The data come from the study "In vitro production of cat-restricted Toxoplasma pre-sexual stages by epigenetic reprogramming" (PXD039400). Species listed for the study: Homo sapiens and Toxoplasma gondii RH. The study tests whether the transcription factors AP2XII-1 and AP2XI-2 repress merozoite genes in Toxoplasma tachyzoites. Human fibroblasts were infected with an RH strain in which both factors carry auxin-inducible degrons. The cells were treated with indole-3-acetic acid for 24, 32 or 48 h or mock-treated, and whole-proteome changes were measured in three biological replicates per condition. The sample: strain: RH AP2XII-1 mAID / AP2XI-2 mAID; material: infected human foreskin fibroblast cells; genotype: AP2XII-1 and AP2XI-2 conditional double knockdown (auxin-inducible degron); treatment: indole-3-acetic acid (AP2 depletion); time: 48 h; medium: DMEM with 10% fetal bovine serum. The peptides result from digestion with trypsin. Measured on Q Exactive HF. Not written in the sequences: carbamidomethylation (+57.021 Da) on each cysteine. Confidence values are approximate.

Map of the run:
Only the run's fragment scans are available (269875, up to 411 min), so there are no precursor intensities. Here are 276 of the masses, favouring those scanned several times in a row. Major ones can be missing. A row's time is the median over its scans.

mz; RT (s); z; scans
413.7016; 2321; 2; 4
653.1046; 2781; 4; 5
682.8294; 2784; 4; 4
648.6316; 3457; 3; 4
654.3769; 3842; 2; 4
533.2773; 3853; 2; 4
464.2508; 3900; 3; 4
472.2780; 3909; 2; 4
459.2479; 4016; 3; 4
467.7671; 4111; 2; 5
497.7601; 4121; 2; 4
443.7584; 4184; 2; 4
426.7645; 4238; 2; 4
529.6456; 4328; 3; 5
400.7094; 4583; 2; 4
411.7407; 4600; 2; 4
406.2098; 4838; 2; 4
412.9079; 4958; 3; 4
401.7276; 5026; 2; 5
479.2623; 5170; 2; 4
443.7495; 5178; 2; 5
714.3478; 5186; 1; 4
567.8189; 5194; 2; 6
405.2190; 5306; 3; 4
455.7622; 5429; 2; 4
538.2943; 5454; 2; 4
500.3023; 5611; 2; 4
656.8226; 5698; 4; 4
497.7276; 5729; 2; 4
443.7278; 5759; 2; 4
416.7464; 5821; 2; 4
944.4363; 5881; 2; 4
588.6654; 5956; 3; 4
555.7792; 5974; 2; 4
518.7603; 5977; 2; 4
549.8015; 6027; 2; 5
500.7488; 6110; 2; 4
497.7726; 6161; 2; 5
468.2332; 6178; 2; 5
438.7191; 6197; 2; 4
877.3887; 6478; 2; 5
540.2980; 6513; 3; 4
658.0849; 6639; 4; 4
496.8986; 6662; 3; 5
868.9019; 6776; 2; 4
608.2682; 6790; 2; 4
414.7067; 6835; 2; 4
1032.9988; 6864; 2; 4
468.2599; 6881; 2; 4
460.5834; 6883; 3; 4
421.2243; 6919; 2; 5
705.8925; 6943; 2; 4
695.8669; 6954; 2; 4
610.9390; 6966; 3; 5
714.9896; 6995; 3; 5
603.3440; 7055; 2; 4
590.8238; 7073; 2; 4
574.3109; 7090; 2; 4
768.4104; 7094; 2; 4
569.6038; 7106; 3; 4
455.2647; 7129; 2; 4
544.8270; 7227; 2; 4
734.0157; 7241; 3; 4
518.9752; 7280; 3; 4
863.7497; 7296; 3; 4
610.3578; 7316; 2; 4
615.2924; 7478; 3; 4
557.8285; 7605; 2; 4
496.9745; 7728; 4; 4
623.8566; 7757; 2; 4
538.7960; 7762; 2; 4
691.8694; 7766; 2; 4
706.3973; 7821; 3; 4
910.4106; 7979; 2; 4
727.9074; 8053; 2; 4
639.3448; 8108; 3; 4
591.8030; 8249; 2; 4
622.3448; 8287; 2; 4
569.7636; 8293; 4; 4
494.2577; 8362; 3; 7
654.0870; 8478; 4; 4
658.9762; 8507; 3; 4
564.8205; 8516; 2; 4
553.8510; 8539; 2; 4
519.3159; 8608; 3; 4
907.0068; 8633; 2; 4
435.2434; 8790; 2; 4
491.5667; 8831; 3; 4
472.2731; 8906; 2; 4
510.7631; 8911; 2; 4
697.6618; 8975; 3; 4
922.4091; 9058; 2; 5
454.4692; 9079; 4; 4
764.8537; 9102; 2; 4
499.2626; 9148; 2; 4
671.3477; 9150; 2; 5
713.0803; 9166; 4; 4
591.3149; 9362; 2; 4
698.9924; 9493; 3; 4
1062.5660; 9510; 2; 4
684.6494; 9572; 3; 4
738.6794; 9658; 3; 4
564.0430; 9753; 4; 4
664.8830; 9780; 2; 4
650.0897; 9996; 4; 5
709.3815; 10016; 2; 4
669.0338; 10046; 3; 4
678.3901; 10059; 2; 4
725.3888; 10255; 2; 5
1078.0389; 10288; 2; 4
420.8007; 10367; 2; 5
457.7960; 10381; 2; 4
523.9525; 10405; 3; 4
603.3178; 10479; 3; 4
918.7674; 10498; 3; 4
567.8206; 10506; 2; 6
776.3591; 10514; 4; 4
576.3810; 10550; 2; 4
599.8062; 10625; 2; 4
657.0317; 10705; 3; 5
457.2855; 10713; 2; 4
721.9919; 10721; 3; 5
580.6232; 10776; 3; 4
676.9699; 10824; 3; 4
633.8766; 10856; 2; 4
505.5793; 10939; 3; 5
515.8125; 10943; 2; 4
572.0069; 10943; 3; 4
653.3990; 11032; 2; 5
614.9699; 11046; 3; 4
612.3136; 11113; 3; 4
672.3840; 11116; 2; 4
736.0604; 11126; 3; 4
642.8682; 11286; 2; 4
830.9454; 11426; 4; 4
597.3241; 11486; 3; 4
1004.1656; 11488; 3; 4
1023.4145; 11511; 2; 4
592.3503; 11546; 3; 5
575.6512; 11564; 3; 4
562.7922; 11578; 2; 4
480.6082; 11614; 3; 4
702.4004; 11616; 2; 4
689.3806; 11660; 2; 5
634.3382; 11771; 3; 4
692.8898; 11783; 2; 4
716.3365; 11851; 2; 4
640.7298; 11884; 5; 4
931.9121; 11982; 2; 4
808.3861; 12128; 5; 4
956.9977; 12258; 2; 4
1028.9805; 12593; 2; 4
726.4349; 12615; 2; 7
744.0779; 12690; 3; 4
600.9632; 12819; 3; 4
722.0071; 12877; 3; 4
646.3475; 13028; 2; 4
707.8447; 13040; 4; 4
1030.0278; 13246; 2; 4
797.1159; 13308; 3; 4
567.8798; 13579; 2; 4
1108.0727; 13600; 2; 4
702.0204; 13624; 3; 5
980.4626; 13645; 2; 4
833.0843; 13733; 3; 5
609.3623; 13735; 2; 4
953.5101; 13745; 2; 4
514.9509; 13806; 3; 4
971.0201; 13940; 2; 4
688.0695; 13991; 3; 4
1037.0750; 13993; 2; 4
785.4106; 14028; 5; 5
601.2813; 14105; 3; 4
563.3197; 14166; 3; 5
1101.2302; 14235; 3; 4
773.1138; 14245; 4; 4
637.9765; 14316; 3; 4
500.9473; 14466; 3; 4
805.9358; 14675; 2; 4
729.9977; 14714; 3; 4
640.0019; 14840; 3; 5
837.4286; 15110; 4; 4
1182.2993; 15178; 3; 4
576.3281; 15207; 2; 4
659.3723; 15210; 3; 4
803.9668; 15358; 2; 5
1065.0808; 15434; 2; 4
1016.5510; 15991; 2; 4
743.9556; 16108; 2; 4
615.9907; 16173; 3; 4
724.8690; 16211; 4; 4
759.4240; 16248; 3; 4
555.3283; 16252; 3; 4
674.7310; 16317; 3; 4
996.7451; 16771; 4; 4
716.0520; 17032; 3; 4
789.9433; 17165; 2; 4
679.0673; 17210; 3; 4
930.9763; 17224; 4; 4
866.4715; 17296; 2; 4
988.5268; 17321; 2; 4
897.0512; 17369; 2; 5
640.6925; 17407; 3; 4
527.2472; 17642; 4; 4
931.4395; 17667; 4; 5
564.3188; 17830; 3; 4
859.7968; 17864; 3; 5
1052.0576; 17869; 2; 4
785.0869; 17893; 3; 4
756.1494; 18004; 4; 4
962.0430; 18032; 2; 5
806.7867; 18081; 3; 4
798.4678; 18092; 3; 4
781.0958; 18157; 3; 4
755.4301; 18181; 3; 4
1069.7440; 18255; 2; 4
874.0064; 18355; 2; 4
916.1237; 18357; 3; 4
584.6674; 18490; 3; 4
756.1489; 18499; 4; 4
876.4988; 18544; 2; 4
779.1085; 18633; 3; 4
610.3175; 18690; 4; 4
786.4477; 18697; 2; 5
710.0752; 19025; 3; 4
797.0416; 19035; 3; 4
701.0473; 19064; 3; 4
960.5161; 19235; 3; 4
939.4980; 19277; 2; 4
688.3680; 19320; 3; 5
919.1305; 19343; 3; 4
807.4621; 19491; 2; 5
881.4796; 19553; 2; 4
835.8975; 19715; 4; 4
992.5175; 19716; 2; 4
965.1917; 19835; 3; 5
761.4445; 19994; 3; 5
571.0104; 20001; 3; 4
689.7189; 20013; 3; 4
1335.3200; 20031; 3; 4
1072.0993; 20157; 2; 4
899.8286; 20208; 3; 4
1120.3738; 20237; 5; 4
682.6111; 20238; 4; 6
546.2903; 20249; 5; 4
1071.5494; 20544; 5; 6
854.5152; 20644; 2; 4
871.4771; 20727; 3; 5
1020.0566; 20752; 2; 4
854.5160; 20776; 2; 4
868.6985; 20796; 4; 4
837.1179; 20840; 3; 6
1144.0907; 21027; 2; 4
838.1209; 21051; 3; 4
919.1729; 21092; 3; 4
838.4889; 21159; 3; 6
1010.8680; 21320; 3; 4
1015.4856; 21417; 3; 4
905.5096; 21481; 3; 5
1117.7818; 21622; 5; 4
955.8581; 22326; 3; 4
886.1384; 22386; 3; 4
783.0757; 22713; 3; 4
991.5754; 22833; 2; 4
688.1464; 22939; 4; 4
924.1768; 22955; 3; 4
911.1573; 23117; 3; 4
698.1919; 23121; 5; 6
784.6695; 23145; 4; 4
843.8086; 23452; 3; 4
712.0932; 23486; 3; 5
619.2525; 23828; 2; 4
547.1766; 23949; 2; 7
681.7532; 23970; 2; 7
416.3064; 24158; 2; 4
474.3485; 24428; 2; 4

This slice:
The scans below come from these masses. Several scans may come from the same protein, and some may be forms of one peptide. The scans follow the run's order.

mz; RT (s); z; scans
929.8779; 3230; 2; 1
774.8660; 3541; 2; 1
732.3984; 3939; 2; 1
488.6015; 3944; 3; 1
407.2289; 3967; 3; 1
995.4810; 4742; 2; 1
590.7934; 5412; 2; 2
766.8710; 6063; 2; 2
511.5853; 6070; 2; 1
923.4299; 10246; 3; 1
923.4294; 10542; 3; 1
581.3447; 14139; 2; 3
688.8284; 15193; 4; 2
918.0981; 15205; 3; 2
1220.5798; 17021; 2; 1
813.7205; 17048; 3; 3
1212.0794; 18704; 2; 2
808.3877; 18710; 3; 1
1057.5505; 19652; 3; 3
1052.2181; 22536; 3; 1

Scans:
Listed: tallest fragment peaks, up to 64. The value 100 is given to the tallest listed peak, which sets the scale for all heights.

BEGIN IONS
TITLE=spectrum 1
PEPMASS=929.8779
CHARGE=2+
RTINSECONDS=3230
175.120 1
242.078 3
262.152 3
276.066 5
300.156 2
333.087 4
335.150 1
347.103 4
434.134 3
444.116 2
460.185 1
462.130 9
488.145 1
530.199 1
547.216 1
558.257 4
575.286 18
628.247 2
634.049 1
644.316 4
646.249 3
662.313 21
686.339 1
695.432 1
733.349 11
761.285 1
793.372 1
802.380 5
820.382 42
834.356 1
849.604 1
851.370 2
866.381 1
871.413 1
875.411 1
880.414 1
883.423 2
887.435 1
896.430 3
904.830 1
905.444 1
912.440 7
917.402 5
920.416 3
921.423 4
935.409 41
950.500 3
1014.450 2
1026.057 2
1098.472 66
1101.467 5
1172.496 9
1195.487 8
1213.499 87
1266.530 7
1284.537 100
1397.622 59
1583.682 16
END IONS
Explained peaks: y1+ +R (175.120), y2+ +S (262.152), y6+ (662.313), y7+ +A (733.349), y8+ +S (820.382), y9+ +D (935.409), y10+ +Y (1098.472), y11+ +D (1213.499), y12+ +A (1284.537), y13+ +L (1397.622), y15+ +GE (1583.682), b2+ +DC (276.066), b3+ +G (333.087), b4+ +E (462.130), b6+ +LA (646.249), b7+ +D (761.285), y5-NH3+ (558.257), y9-H2O+ (917.402), y11-H2O+ (1195.487), y12-H2O+ (1266.530), b4-H2O+ (444.116), b6-H2O+ (628.247), a4+ (434.134), int. GEL (300.156), int. CGE (347.103), int. CGEL (460.185)
Putative peptide: DCGELADYDSASPSESR, 99%

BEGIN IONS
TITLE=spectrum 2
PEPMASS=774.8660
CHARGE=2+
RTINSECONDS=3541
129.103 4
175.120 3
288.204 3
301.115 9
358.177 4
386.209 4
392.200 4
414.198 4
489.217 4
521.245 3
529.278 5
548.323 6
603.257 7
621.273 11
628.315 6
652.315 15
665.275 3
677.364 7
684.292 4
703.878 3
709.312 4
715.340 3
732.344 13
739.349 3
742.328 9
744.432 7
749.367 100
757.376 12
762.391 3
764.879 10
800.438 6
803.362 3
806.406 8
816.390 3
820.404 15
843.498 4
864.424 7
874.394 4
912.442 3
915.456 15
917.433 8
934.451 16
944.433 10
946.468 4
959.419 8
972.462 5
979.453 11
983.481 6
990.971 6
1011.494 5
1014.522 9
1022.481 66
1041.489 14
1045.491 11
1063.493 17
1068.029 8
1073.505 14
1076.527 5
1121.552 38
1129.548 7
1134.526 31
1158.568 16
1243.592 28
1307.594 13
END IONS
Explained peaks: y3+ +MNK (392.200), y5+ +PY (652.315), y6+ +P (749.367), y7+ +A (820.404), y8+ +N (934.451), y9+ +E (1063.493), y10+ +A (1134.526), b3+ +ADN (301.115), b4+ +L (414.198), y1-H2O+ (129.103), y6-NH3+ (732.344), y8-NH3+ (917.433), y9-H2O+ (1045.491), int. PPY (358.177), int. PPYM (489.217)
Putative peptide: ADNLAENAPPYMNK picked at isotope +1, 90%

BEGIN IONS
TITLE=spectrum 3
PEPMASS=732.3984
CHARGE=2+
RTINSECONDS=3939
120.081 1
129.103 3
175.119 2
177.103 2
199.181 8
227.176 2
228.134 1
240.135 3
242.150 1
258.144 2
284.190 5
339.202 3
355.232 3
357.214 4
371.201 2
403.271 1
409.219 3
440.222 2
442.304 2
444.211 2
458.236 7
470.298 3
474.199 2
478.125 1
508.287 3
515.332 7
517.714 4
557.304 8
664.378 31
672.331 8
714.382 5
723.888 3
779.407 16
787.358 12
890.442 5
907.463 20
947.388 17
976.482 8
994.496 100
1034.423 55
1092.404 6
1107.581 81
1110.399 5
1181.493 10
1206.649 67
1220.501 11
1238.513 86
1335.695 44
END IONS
Explained peaks: y1+ +R (175.119), y3+ +FS (409.219), y4+ +V (508.287), y6+ +GV (664.378), y7+ +D (779.407), y8+ +Q (907.463), y9+ +S (994.496), y10+ +L (1107.581), y11+ +V (1206.649), y12+ +E (1335.695), b2+ +KE (258.144), b3+ +V (357.214), b4+ +L (470.298), y8-NH3+ (890.442), y9-H2O+ (976.482), b2-H2O+ (240.135), b3-H2O+ (339.202), a4+ (442.304), precursor-NH3++ (723.888), int. LSQD (444.211), imm F (120.081)
Putative peptide: KEVLSQDGVVFSR, 99%

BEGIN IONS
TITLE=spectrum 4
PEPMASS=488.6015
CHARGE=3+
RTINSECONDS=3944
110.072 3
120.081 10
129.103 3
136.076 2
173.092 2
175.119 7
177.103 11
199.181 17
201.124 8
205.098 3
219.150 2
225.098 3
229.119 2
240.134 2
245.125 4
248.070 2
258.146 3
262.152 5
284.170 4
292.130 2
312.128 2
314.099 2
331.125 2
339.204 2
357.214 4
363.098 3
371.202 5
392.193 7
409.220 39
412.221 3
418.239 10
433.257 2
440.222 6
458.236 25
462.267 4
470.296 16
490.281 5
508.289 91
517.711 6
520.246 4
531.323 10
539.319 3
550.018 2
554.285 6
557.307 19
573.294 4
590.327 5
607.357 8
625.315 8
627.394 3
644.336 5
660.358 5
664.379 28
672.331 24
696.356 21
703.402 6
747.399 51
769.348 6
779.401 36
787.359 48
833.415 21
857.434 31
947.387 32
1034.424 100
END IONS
The same neutral mass as scan 3, in a different charge state and at about the same time. The peaks in common include that scan's b2+, b3+, b4+, y1+, y3+, y4+, y6+ and y7+.
Explained peaks: y1+ +R (175.119), y2+ +S (262.152), y3+ +F (409.220), y4+ +V (508.289), y5+ +V (607.357), y6+ +G (664.379), y7+ +D (779.401), b2+ +KE (258.146), b3+ +V (357.214), b4+ +L (470.296), b8+ (857.434), y2-NH3+ (245.125), y3-NH3+ (392.193), y4-H2O+ (490.281), y5-NH3+ (590.327), b2-H2O+ (240.134), b3-H2O+ (339.204), b5-H2O+ (539.319), int. SQD (331.125), imm F (120.081)
Putative peptide: KEVLSQDGVVFSR, 99%
Likely also present: LIGFSCDDVSSHK (3+), giving y2+ (284.170), y3+ (371.202), y4+ (458.236), y5+ (557.307), y6+ (672.331), y7+ (787.359), y8+ (947.387), y9+ (1034.424)

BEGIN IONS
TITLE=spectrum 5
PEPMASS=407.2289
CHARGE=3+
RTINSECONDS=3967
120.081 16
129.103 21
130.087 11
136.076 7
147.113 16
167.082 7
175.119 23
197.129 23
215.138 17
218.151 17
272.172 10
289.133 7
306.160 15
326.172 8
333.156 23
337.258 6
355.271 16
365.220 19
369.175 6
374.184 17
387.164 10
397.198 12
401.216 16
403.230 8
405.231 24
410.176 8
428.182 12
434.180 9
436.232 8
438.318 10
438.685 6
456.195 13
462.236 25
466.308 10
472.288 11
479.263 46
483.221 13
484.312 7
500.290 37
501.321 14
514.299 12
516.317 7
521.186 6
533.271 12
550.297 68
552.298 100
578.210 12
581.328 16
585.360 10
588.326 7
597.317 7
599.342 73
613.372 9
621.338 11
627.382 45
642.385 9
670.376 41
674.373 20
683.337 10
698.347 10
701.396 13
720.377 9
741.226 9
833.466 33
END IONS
Explained peaks: y1+ +K (147.113), y2+ +A (218.151), y3+ +F (365.220), y4+ +N (479.263), y5+ +A (550.297), y6+ +A (621.338), b3+ +KLL (355.271), b4+ +E (484.312), b5+ +D (599.342), b6+ +A (670.376), y1-H2O+ (129.103), y1-NH3+ (130.087), y4-NH3+ (462.236), y5-NH3+ (533.271), b3-H2O+ (337.258), b4-H2O+ (466.308), b5-H2O+ (581.328), a6+ (642.385), int. ANF (333.156), imm F (120.081)
Putative peptide: KLLEDAANFAK, 99%

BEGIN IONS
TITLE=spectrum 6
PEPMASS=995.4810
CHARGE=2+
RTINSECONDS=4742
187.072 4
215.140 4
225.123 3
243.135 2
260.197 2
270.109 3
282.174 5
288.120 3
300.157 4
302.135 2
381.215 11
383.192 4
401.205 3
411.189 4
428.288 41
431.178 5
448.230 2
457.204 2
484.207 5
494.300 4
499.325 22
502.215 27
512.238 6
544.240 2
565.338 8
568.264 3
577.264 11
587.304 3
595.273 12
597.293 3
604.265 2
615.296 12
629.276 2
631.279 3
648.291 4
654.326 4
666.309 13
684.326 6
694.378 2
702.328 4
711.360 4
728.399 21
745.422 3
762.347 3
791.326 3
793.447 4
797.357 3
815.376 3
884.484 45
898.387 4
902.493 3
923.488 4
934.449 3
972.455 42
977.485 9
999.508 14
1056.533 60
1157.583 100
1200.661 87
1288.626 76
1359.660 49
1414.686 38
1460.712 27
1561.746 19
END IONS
Explained peaks: y2+ +LK (260.197), y4+ +PA (428.288), y5+ +A (499.325), y7+ +ND (728.399), y9+ +GV (884.484), y10+ +D (999.508), y11+ +G (1056.533), y12+ +T (1157.583), y13+ +M (1288.626), y14+ +A (1359.660), y15+ +T (1460.712), y16+ +T (1561.746), b2+ +EL (243.135), b3+ +G (300.157), b7+ (702.328), b2-H2O+ (225.123), b4-H2O+ (411.189), b5-H2O+ (512.238), b7-H2O+ (684.326), a2+ (215.140), int. GE (187.072), int. GET-H2O (270.109), int. GET (288.120), int. LGET (401.205)
Putative peptide: ELGETTAMTGDGVNDAPALK, 99%

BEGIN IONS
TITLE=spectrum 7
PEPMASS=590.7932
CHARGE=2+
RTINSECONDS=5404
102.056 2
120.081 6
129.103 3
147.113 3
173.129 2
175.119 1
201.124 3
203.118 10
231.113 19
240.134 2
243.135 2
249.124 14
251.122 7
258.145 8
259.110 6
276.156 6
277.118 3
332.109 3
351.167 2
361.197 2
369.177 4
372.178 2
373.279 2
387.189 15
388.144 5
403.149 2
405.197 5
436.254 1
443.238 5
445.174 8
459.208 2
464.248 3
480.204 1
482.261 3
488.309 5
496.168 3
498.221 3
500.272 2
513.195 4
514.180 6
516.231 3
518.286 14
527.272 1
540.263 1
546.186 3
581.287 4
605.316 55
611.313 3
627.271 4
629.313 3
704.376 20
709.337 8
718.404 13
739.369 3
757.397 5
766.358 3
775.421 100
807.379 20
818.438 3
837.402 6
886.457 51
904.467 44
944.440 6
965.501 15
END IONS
Explained peaks: y1+ +K (147.113), y2+ +E (276.156), y3+ +E (405.197), y4+ +L (518.286), y5+ +S (605.316), y6+ +L (718.404), y7+ +G (775.421), y8+ +E (904.467), b2+ +EF (277.118), y1-H2O+ (129.103), y2-H2O+ (258.145), y3-H2O+ (387.189), y4-H2O+ (500.272), y8-H2O+ (886.457), b2-H2O+ (259.110), b4-H2O+ (445.174), a1+ (102.056), a2+ (249.124), int. LS-CO (173.129), int. LS (201.124), int. LE (243.135), int. LEE (372.178), int. SLEE (459.208), imm F (120.081)
Putative peptide: EFEGLSLEEK, 99%

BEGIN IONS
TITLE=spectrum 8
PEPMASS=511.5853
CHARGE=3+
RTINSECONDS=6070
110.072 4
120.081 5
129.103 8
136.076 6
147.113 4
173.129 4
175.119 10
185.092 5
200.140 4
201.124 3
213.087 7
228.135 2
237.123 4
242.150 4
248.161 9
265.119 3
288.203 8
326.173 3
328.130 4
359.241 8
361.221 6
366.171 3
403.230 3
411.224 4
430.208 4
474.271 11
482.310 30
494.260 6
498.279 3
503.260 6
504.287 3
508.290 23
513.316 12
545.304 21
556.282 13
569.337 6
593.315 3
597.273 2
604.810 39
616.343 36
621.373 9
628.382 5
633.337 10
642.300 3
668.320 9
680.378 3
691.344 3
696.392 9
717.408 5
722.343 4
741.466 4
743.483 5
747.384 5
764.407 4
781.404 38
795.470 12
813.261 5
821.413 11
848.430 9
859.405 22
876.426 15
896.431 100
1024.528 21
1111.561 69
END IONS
Explained peaks: y1+ +R (175.119), y2+ +L (288.203), y3+ +A (359.241), y4+ +D (474.271), y5+ +A (545.304), y6+ +A (616.343), y7+ +M (747.384), y8+ +T (848.430), b2+ +IQ (242.150)
Putative peptide: IQNDVDTMAADALR, 99%
Likely also present: DPIPSKDCLFSVR (3+), giving b2+ (213.087), b3+ (326.173), y3+ (361.221), y4+ (508.290), y5+ (621.373), y6+ (781.404), y7+ (896.431), y8+ (1024.528), y9+ (1111.561)

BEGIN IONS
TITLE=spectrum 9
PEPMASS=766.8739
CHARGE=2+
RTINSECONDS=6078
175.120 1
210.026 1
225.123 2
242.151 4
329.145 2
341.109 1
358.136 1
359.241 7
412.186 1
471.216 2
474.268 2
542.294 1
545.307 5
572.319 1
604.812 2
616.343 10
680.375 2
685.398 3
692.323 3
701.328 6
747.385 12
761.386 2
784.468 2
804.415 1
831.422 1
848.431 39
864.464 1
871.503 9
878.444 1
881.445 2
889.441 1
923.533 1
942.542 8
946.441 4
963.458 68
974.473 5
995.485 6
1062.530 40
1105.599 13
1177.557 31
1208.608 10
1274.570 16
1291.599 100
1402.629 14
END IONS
The same neutral mass as scan 8, at another charge and at about the same time. The peaks in common include that scan's b2+, y1+, y3+, y4+, y5+, y6+, y7+ and y8+.
Explained peaks: y1+ +R (175.120), y3+ +AL (359.241), y4+ +D (474.268), y5+ +A (545.307), y6+ +A (616.343), y7+ +M (747.385), y8+ +T (848.431), y9+ +D (963.458), y10+ +V (1062.530), y11+ +D (1177.557), y12+ +N (1291.599), b2+ +IQ (242.151), b4+ +ND (471.216), y9-NH3+ (946.441), y12-NH3+ (1274.570), y13-NH3+ (1402.629), y13-H2O++ (701.328), b2-NH3+ (225.123), int. NDV (329.145), int. QND (358.136)
Putative peptide: IQNDVDTMAADALR, 99%

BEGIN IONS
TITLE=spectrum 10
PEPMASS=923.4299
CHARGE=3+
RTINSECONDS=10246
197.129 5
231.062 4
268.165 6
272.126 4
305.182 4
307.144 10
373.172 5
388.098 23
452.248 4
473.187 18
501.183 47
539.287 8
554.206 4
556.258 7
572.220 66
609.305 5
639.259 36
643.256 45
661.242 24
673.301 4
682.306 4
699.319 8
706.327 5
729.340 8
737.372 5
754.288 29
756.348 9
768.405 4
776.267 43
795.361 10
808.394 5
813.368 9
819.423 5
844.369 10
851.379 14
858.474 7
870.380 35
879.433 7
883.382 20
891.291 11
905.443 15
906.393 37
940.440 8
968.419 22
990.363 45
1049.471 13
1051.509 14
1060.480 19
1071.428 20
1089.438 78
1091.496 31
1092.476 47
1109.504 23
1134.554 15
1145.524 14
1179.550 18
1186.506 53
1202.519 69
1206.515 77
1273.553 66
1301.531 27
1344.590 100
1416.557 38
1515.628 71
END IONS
Explained peaks: y3+ +TGK (305.182), y4+ +F (452.248), y5+ +S (539.287), y6+ +C (699.319), y7+ +N (813.368), y8+ +G (870.380), y11+ +GCV (1186.506), y12+ +D (1301.531), y13+ +D (1416.557), y14+ +V (1515.628), y16++ +HI (883.382), y20++ (1092.476), y20-CH4SO++ (1060.480), b2-H2O+ (197.129), b3-H2O+ (268.165), int. AEA (272.126), int. TAEA (373.172)
Putative peptide: LTAEAVASM[Oxidation]IHIVDDGCVGNCSFTGK, 90%

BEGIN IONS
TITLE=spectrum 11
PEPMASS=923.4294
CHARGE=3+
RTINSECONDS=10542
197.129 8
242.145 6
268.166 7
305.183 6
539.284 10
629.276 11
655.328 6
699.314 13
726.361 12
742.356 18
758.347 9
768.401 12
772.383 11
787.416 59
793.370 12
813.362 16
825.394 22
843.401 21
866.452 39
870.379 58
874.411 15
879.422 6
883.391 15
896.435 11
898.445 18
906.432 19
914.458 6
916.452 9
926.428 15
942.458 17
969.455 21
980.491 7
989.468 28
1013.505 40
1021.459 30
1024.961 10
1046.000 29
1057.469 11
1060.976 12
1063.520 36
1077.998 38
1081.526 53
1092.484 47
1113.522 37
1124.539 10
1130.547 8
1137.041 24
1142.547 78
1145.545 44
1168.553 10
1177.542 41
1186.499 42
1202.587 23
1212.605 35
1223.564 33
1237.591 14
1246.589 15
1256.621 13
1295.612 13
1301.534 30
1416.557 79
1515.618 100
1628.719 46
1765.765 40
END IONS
Same precursor as scan 10, but 5 min later. Recurring here: scan 10's y7+, y8+, y11+, y12+, y13+, y14+, y16++ and y20++.
Explained peaks: y3+ +TGK (305.183), y5+ +SF (539.284), y6+ +C (699.314), y7+ +N (813.362), y8+ +G (870.379), y9+ +V (969.455), y11+ +GC (1186.499), y12+ +D (1301.534), y13+ +D (1416.557), y14+ +V (1515.618), y15+ +I (1628.719), y16+ +H (1765.765), y16++ (883.391), y20++ (1092.484), y22++ +AV (1177.542), y22-CH4SO++ (1145.545), b2-H2O+ (197.129), b3-H2O+ (268.166), b23-H2O++ (1223.564)
Putative peptide: LTAEAVASM[Oxidation]IHIVDDGCVGNCSFTGK, 99%

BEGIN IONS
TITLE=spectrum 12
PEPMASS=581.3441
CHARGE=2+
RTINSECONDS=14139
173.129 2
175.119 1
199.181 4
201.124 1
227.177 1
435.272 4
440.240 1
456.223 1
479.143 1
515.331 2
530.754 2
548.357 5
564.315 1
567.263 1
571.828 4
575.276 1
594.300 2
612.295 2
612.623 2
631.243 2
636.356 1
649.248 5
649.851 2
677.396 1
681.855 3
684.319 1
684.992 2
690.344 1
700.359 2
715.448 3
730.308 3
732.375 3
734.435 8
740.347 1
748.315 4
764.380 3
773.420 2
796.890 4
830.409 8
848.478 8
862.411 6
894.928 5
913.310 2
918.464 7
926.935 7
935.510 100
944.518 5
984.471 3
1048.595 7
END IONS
Explained peaks: y1+ +R (175.119), y3+ +FL (435.272), y4+ +I (548.357), y5+ +W (734.435), y6+ +N (848.478), y7+ +S (935.510), y8+ +I (1048.595), b2+ +LI (227.177), a2+ (199.181), int. IS-CO (173.129), int. IS (201.124)
Putative peptide: LISNWIFLR, 99%
Likely also present: DM[Oxidation]TDLGVVSLEMETHQIFHLM[Oxidation]HQR (5+), giving y3+ (440.240), b4+ (479.143), b6+ (649.248), y5+ (700.359), b7+ (748.315)

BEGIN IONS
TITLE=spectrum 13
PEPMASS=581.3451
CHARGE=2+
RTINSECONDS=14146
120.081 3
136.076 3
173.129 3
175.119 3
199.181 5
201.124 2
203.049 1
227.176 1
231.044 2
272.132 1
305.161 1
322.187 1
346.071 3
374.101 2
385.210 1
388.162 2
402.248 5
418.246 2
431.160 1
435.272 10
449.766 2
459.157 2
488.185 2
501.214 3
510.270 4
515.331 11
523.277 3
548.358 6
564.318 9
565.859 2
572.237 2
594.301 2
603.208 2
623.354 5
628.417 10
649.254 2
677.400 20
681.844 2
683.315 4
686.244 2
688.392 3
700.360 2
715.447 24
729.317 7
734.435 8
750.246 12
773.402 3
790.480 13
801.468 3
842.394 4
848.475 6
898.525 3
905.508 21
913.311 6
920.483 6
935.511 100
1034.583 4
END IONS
Same precursor as scan 12 and at about the same time. Shared peaks include that scan's b2+, y1+, y3+, y4+, y5+, y6+ and y7+.
Explained peaks: y1+ +R (175.119), y3+ +FL (435.272), y4+ +I (548.358), y5+ +W (734.435), y6+ +N (848.475), y7+ +S (935.511), b2+ +LI (227.176), y3-NH3+ (418.246), a2+ (199.181), int. SNW (388.162), imm F (120.081)
Putative peptide: LISNWIFLR, 95%

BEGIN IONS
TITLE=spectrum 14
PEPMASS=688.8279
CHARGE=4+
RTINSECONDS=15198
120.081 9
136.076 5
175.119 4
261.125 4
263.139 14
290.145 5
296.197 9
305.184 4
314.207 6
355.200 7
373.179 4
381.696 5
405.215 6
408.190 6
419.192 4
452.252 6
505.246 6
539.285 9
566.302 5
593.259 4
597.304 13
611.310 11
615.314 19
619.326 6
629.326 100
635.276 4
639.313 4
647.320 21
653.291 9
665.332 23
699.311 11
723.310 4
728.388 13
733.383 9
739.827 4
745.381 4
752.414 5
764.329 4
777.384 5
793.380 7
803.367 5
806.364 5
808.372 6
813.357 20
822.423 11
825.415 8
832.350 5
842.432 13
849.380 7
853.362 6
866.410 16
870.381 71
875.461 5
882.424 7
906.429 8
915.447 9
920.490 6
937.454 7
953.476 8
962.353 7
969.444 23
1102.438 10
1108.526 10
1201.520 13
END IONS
Against scan 11, the neutral mass is about 15.98 Da lighter. The peaks in common include that scan's y3+, y5+, y6+, y7+, y8+ and y9+.
Explained peaks: y3+ +TGK (305.184), y4+ +F (452.252), y5+ +S (539.285), y6+ +C (699.311), y7+ +N (813.357), y8+ +G (870.381), y9+ +V (969.444), y20+++ (723.310), b12++ (619.326), y8-NH3+ (853.362), imm F (120.081)
Putative peptide: LTAEAVASMIHIVDDGCVGNCSFTGK, 90%

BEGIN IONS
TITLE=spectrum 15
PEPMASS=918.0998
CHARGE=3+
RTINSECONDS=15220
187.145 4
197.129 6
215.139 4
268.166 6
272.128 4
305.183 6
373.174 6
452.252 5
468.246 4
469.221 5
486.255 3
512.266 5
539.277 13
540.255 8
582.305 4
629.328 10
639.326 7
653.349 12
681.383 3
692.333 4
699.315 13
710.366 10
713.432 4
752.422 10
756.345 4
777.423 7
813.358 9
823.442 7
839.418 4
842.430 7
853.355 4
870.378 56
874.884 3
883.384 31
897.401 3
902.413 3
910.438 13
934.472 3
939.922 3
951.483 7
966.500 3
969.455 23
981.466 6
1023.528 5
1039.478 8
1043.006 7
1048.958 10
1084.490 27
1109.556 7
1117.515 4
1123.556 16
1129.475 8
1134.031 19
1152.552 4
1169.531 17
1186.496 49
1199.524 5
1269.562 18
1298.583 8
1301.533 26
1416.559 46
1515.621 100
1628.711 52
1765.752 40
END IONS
The same neutral mass as scan 14, in a different charge state and at about the same time. Shared peaks include that scan's y3+, y4+, y5+, y6+, y7+, y8+ and y9+.
Explained peaks: y3+ +TGK (305.183), y4+ +F (452.252), y5+ +S (539.277), y6+ +C (699.315), y7+ +N (813.358), y8+ +G (870.378), y9+ +V (969.455), y10+ +C (1129.475), y11+ +G (1186.496), y12+ +D (1301.533), y13+ +D (1416.559), y14+ +V (1515.621), y15+ +I (1628.711), y16+ +H (1765.752), y16++ (883.384), y17++ +I (939.922), y19++ +SM (1048.958), y20++ +A (1084.490), y21++ +V (1134.031), y22++ +A (1169.531), y24++ +AE (1269.562), b2+ +LT (215.139), b5+ +AEA (486.255), y8-NH3+ (853.355), y16-NH3++ (874.884), b2-H2O+ (197.129), b3-H2O+ (268.166), b5-H2O+ (468.246), a2+ (187.145), int. TAEA (373.174), int. SMIH (469.221)
Putative peptide: LTAEAVASMIHIVDDGCVGNCSFTGK, 99%

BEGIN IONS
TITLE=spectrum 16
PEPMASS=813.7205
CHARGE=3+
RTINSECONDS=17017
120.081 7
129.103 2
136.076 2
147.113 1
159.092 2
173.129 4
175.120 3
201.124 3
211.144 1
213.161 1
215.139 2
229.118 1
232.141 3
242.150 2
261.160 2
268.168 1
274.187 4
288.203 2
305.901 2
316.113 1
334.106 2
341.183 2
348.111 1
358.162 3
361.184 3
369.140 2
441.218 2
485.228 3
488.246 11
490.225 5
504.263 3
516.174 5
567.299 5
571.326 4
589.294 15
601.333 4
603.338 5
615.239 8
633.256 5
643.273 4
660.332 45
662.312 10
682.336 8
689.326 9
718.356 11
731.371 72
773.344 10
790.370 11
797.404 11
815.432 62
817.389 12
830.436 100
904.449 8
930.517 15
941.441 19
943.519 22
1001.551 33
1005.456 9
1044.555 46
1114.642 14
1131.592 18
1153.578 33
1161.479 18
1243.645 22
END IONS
Explained peaks: y1+ +R (175.120), y2+ +G (232.141), y3+ +E (361.184), y4+ +E (490.225), y5+ +V (589.294), y6+ +A (660.332), y7+ +A (731.371), y8+ +V (830.436), y9+ +I (943.519), y10+ +T (1044.555), y11+ +S (1131.592), b6+ (633.256), b8+ +LA (817.389), b11+ +DDN (1161.479), b4-H2O+ (369.140), b5-H2O+ (516.174), b6-H2O+ (615.239), int. VE-CO (201.124), int. VL (213.161), int. TI (215.139), int. VE (229.118), int. VAA (242.150), int. EEG (316.113), int. ADM[Oxidation] (334.106), int. VEE (358.162), imm F (120.081)
Putative peptide: EAADM[Oxidation]VLADDNFSTIVAAVEEGR, 99%

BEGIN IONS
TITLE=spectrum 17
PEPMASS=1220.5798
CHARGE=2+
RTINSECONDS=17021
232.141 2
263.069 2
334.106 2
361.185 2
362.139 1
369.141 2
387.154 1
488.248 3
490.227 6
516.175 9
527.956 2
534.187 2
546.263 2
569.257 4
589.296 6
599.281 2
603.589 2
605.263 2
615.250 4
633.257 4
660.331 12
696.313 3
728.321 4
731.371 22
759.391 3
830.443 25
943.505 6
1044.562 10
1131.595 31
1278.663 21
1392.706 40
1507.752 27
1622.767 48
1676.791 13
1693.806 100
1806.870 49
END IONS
Explained peaks: y2+ +GR (232.141), y3+ +E (361.185), y4+ +E (490.227), y5+ +V (589.296), y6+ +A (660.331), y7+ +A (731.371), y8+ +V (830.443), y9+ +I (943.505), y10+ +T (1044.562), y11+ +S (1131.595), y12+ +F (1278.663), y13+ +N (1392.706), y14+ +D (1507.752), y15+ +D (1622.767), y16+ +A (1693.806), y17+ +L (1806.870), b4+ (387.154), b5+ +M[Oxidation] (534.187), b6+ +V (633.257), y16-NH3+ (1676.791), b4-H2O+ (369.141), b5-H2O+ (516.175), b6-CH4SO+ (569.257), b6-H2O+ (615.250), b7-H2O+ (728.321), a6+ (605.263), int. DM[Oxidation] (263.069), int. ADM[Oxidation] (334.106), int. DM[Oxidation]V (362.139)
Putative peptide: EAADM[Oxidation]VLADDNFSTIVAAVEEGR picked at isotope +1, 99%

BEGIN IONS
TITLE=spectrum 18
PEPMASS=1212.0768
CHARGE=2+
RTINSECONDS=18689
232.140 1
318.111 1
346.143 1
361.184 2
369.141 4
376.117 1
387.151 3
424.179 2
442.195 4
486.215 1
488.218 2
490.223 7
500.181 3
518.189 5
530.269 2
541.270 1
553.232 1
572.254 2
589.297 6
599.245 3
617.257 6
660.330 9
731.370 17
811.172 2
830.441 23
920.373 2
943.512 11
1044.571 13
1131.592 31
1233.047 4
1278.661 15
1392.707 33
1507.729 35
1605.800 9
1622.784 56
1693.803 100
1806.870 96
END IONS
Compared with scan 16, this peptide measures about 16.00 Da lighter. Shared peaks include scan 16's y4+, y5+, y6+, y7+, y8+, y9+, y10+ and y11+. Shifted by that mass: that scan's b6+ to 617.257.
Explained peaks: y2+ +GR (232.140), y3+ +E (361.184), y4+ +E (490.223), y5+ +V (589.297), y6+ +A (660.330), y7+ +A (731.370), y8+ +V (830.441), y9+ +I (943.512), y10+ +T (1044.571), y11+ +S (1131.592), y12+ +F (1278.661), y13+ +N (1392.707), y14+ +D (1507.729), y15+ +D (1622.784), y16+ +A (1693.803), y17+ +L (1806.870), b4+ (387.151), b5+ +M (518.189), b6+ +V (617.257), b4-H2O+ (369.141), b5-H2O+ (500.181), b6-H2O+ (599.245), int. ADM (318.111), int. DMV (346.143)
Putative peptide: EAADMVLADDNFSTIVAAVEEGR, 99%

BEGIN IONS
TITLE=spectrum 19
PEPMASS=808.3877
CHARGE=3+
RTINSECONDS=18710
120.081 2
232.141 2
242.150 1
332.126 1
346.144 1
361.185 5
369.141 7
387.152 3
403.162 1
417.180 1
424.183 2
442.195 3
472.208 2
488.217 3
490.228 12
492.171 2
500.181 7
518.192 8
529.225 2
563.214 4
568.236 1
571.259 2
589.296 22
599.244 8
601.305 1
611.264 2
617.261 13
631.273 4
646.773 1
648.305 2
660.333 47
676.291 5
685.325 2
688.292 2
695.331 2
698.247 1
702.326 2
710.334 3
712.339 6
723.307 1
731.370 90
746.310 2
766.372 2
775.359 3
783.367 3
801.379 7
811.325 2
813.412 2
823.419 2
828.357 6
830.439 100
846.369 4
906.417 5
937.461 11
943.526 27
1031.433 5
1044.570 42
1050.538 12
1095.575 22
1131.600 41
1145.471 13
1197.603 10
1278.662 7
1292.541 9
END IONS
Same neutral mass as scan 18, in a different charge state and at about the same time. Shared peaks include that scan's y5+, y6+, y7+, y8+, y9+, y10+, y11+ and y12+.
Explained peaks: y2+ +GR (232.141), y3+ +E (361.185), y4+ +E (490.228), y5+ +V (589.296), y6+ +A (660.333), y7+ +A (731.370), y8+ +V (830.439), y9+ +I (943.526), y10+ +T (1044.570), y11+ +S (1131.600), y12+ +F (1278.662), b4+ (387.152), b5+ +M (518.192), b6+ +V (617.261), b8+ +LA (801.379), b10+ +DD (1031.433), b11+ +N (1145.471), b12+ +F (1292.541), y8-NH3+ (813.412), b4-H2O+ (369.141), b5-H2O+ (500.181), b6-H2O+ (599.244), b7-H2O+ (712.339), b8-H2O+ (783.367), int. VAA (242.150), int. DMV (346.144), int. ADMV (417.180), int. DDNF (492.171), imm F (120.081)
Putative peptide: EAADMVLADDNFSTIVAAVEEGR, 99%

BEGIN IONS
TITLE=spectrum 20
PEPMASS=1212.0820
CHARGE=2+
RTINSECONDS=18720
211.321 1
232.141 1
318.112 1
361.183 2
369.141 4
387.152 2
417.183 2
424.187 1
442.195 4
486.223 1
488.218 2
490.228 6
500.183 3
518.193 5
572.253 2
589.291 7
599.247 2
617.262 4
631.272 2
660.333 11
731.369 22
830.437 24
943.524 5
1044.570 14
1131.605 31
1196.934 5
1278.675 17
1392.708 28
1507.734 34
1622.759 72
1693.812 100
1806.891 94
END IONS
The same neutral mass as scan 19, in a different charge state and at about the same time. Recurring here: scan 19's y5+, y6+, y7+, y8+, y9+, y10+, y11+ and y12+.
Explained peaks: y2+ +GR (232.141), y3+ +E (361.183), y4+ +E (490.228), y5+ +V (589.291), y6+ +A (660.333), y7+ +A (731.369), y8+ +V (830.437), y9+ +I (943.524), y10+ +T (1044.570), y11+ +S (1131.605), y12+ +F (1278.675), y13+ +N (1392.708), y14+ +D (1507.734), y15+ +D (1622.759), y16+ +A (1693.812), y17+ +L (1806.891), b4+ (387.152), b5+ +M (518.193), b6+ +V (617.262), b4-H2O+ (369.141), b5-H2O+ (500.183), b6-H2O+ (599.247), int. ADM (318.112), int. ADMV (417.183)
Putative peptide: EAADMVLADDNFSTIVAAVEEGR, 99%

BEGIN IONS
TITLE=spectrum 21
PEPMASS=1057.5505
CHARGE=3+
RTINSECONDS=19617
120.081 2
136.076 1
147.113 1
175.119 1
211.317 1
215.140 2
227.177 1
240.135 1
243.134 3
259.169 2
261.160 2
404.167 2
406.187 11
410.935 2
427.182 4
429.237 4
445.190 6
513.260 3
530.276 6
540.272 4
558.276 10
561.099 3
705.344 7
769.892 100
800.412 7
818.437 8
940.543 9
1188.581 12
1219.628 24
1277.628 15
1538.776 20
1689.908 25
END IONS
Explained peaks: y1+ +R (175.119), y3+ +AC (406.187), y6+ +AID (705.344), y11+ (1188.581), y14+ +PPR (1538.776), y14++ (769.892), b2+ +IE (243.134), b4+ +SD (445.190), b5+ +L (558.276), b7+ +IF (818.437), b4-H2O+ (427.182), b5-H2O+ (540.272), b7-H2O+ (800.412), a2+ (215.140), int. LI (227.177), int. IF (261.160), int. SDLI (429.237), imm F (120.081)
Putative peptide: IESDLIFLGLVGLM[Oxidation]DPPRPEVSAAIDACR, 90%

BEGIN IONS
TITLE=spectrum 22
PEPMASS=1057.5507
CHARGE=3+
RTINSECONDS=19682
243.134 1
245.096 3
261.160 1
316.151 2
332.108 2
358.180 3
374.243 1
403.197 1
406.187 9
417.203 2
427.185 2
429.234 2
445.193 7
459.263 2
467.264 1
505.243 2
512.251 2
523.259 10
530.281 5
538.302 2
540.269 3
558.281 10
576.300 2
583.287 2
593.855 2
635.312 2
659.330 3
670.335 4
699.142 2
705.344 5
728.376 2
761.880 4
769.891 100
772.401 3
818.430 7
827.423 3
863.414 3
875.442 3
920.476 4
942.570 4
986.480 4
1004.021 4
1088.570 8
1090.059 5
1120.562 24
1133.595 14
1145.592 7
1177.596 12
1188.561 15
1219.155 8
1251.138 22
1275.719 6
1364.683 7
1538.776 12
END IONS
Same precursor as scan 21. Shared peaks include that scan's b2+, b4+, b5+, b7+, y3+, y11+, y14+ and y14++.
Explained peaks: y3+ +ACR (406.187), y11+ (1188.561), y14+ +PPR (1538.776), y14++ (769.891), y21++ (1120.562), b2+ +IE (243.134), b4+ +SD (445.193), b5+ +L (558.281), b7+ +IF (818.430), y21-CH4SO++ (1088.570), b4-H2O+ (427.185), b5-H2O+ (540.269), a5+ (530.281), int. IF (261.160), int. SDL (316.151), int. ESD (332.108), int. LIF (374.243), int. SDLI (429.234)
Putative peptide: IESDLIFLGLVGLM[Oxidation]DPPRPEVSAAIDACR, 90%

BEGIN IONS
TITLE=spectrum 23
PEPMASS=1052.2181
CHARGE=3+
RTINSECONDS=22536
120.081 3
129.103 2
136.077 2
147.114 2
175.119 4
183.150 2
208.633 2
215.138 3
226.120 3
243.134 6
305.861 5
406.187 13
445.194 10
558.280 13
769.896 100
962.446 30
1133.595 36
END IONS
Relative to scan 21, this peptide measures about 16.00 Da lighter. Shared peaks include scan 21's b2+, b4+, b5+, y1+, y3+ and y14++.
Explained peaks: y1+ +R (175.119), y3+ +AC (406.187), y14++ (769.896), b2+ +IE (243.134), b4+ +SD (445.194), b5+ +L (558.280), a2+ (215.138), imm F (120.081)
Putative peptide: IESDLIFLGLVGLMDPPRPEVSAAIDACR, 60%

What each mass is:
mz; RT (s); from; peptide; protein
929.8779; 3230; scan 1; DCGELADYDSASPSESR; P-type Ca(2+) transporter (B6KJD0)
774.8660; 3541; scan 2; ADNLAENAPPYMNK picked at isotope +1; XPG N-terminal domain-containing protein (A0A7J6JYW0)
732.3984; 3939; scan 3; KEVLSQDGVVFSR; P-type Ca(2+) transporter (B6KJD0)
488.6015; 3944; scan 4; KEVLSQDGVVFSR; P-type Ca(2+) transporter (B6KJD0)
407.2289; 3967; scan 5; KLLEDAANFAK; P-type Ca(2+) transporter (B6KJD0)
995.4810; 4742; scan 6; ELGETTAMTGDGVNDAPALK; P-type Ca(2+) transporter (B6KJD0)
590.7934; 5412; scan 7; EFEGLSLEEK; P-type Ca(2+) transporter (B6KJD0)
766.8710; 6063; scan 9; IQNDVDTMAADALR; P-type Ca(2+) transporter (B6KJD0)
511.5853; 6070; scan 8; IQNDVDTMAADALR; P-type Ca(2+) transporter (B6KJD0)
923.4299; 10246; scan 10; LTAEAVASM[Oxidation]IHIVDDGCVGNCSFTGK; P-type Ca(2+) transporter (B6KJD0)
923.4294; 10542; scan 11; LTAEAVASM[Oxidation]IHIVDDGCVGNCSFTGK; P-type Ca(2+) transporter (B6KJD0)
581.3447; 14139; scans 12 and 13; LISNWIFLR; P-type Ca(2+) transporter (B6KJD0)
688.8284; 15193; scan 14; LTAEAVASMIHIVDDGCVGNCSFTGK; P-type Ca(2+) transporter (B6KJD0)
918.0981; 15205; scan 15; LTAEAVASMIHIVDDGCVGNCSFTGK; P-type Ca(2+) transporter (B6KJD0)
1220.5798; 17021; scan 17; EAADM[Oxidation]VLADDNFSTIVAAVEEGR picked at isotope +1; P-type Ca(2+) transporter (B6KJD0)
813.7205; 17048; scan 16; EAADM[Oxidation]VLADDNFSTIVAAVEEGR; P-type Ca(2+) transporter (B6KJD0)
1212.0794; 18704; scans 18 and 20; EAADMVLADDNFSTIVAAVEEGR; P-type Ca(2+) transporter (B6KJD0)
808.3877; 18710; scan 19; EAADMVLADDNFSTIVAAVEEGR; P-type Ca(2+) transporter (B6KJD0)
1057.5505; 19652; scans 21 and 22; IESDLIFLGLVGLM[Oxidation]DPPRPEVSAAIDACR; P-type Ca(2+) transporter (B6KJD0)
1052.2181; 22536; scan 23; IESDLIFLGLVGLMDPPRPEVSAAIDACR (uncertain); P-type Ca(2+) transporter (B6KJD0), if the peptide is right

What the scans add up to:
- Scans 1, 3, 4, 5, 6, 7, 8, 9, 10, 11, 12, 13, 14, 15, 16, 17, 18, 19, 20, 21 and 22: 10 peptides of P-type Ca(2+) transporter (BN1205_025160, B6KJD0, Toxoplasma gondii). These scans cover residues 598-611, 620-636, 641-680, 695-743, 758-777, 795-817 and 894-902 of its 1093 residues. Scan 23 may belong here too.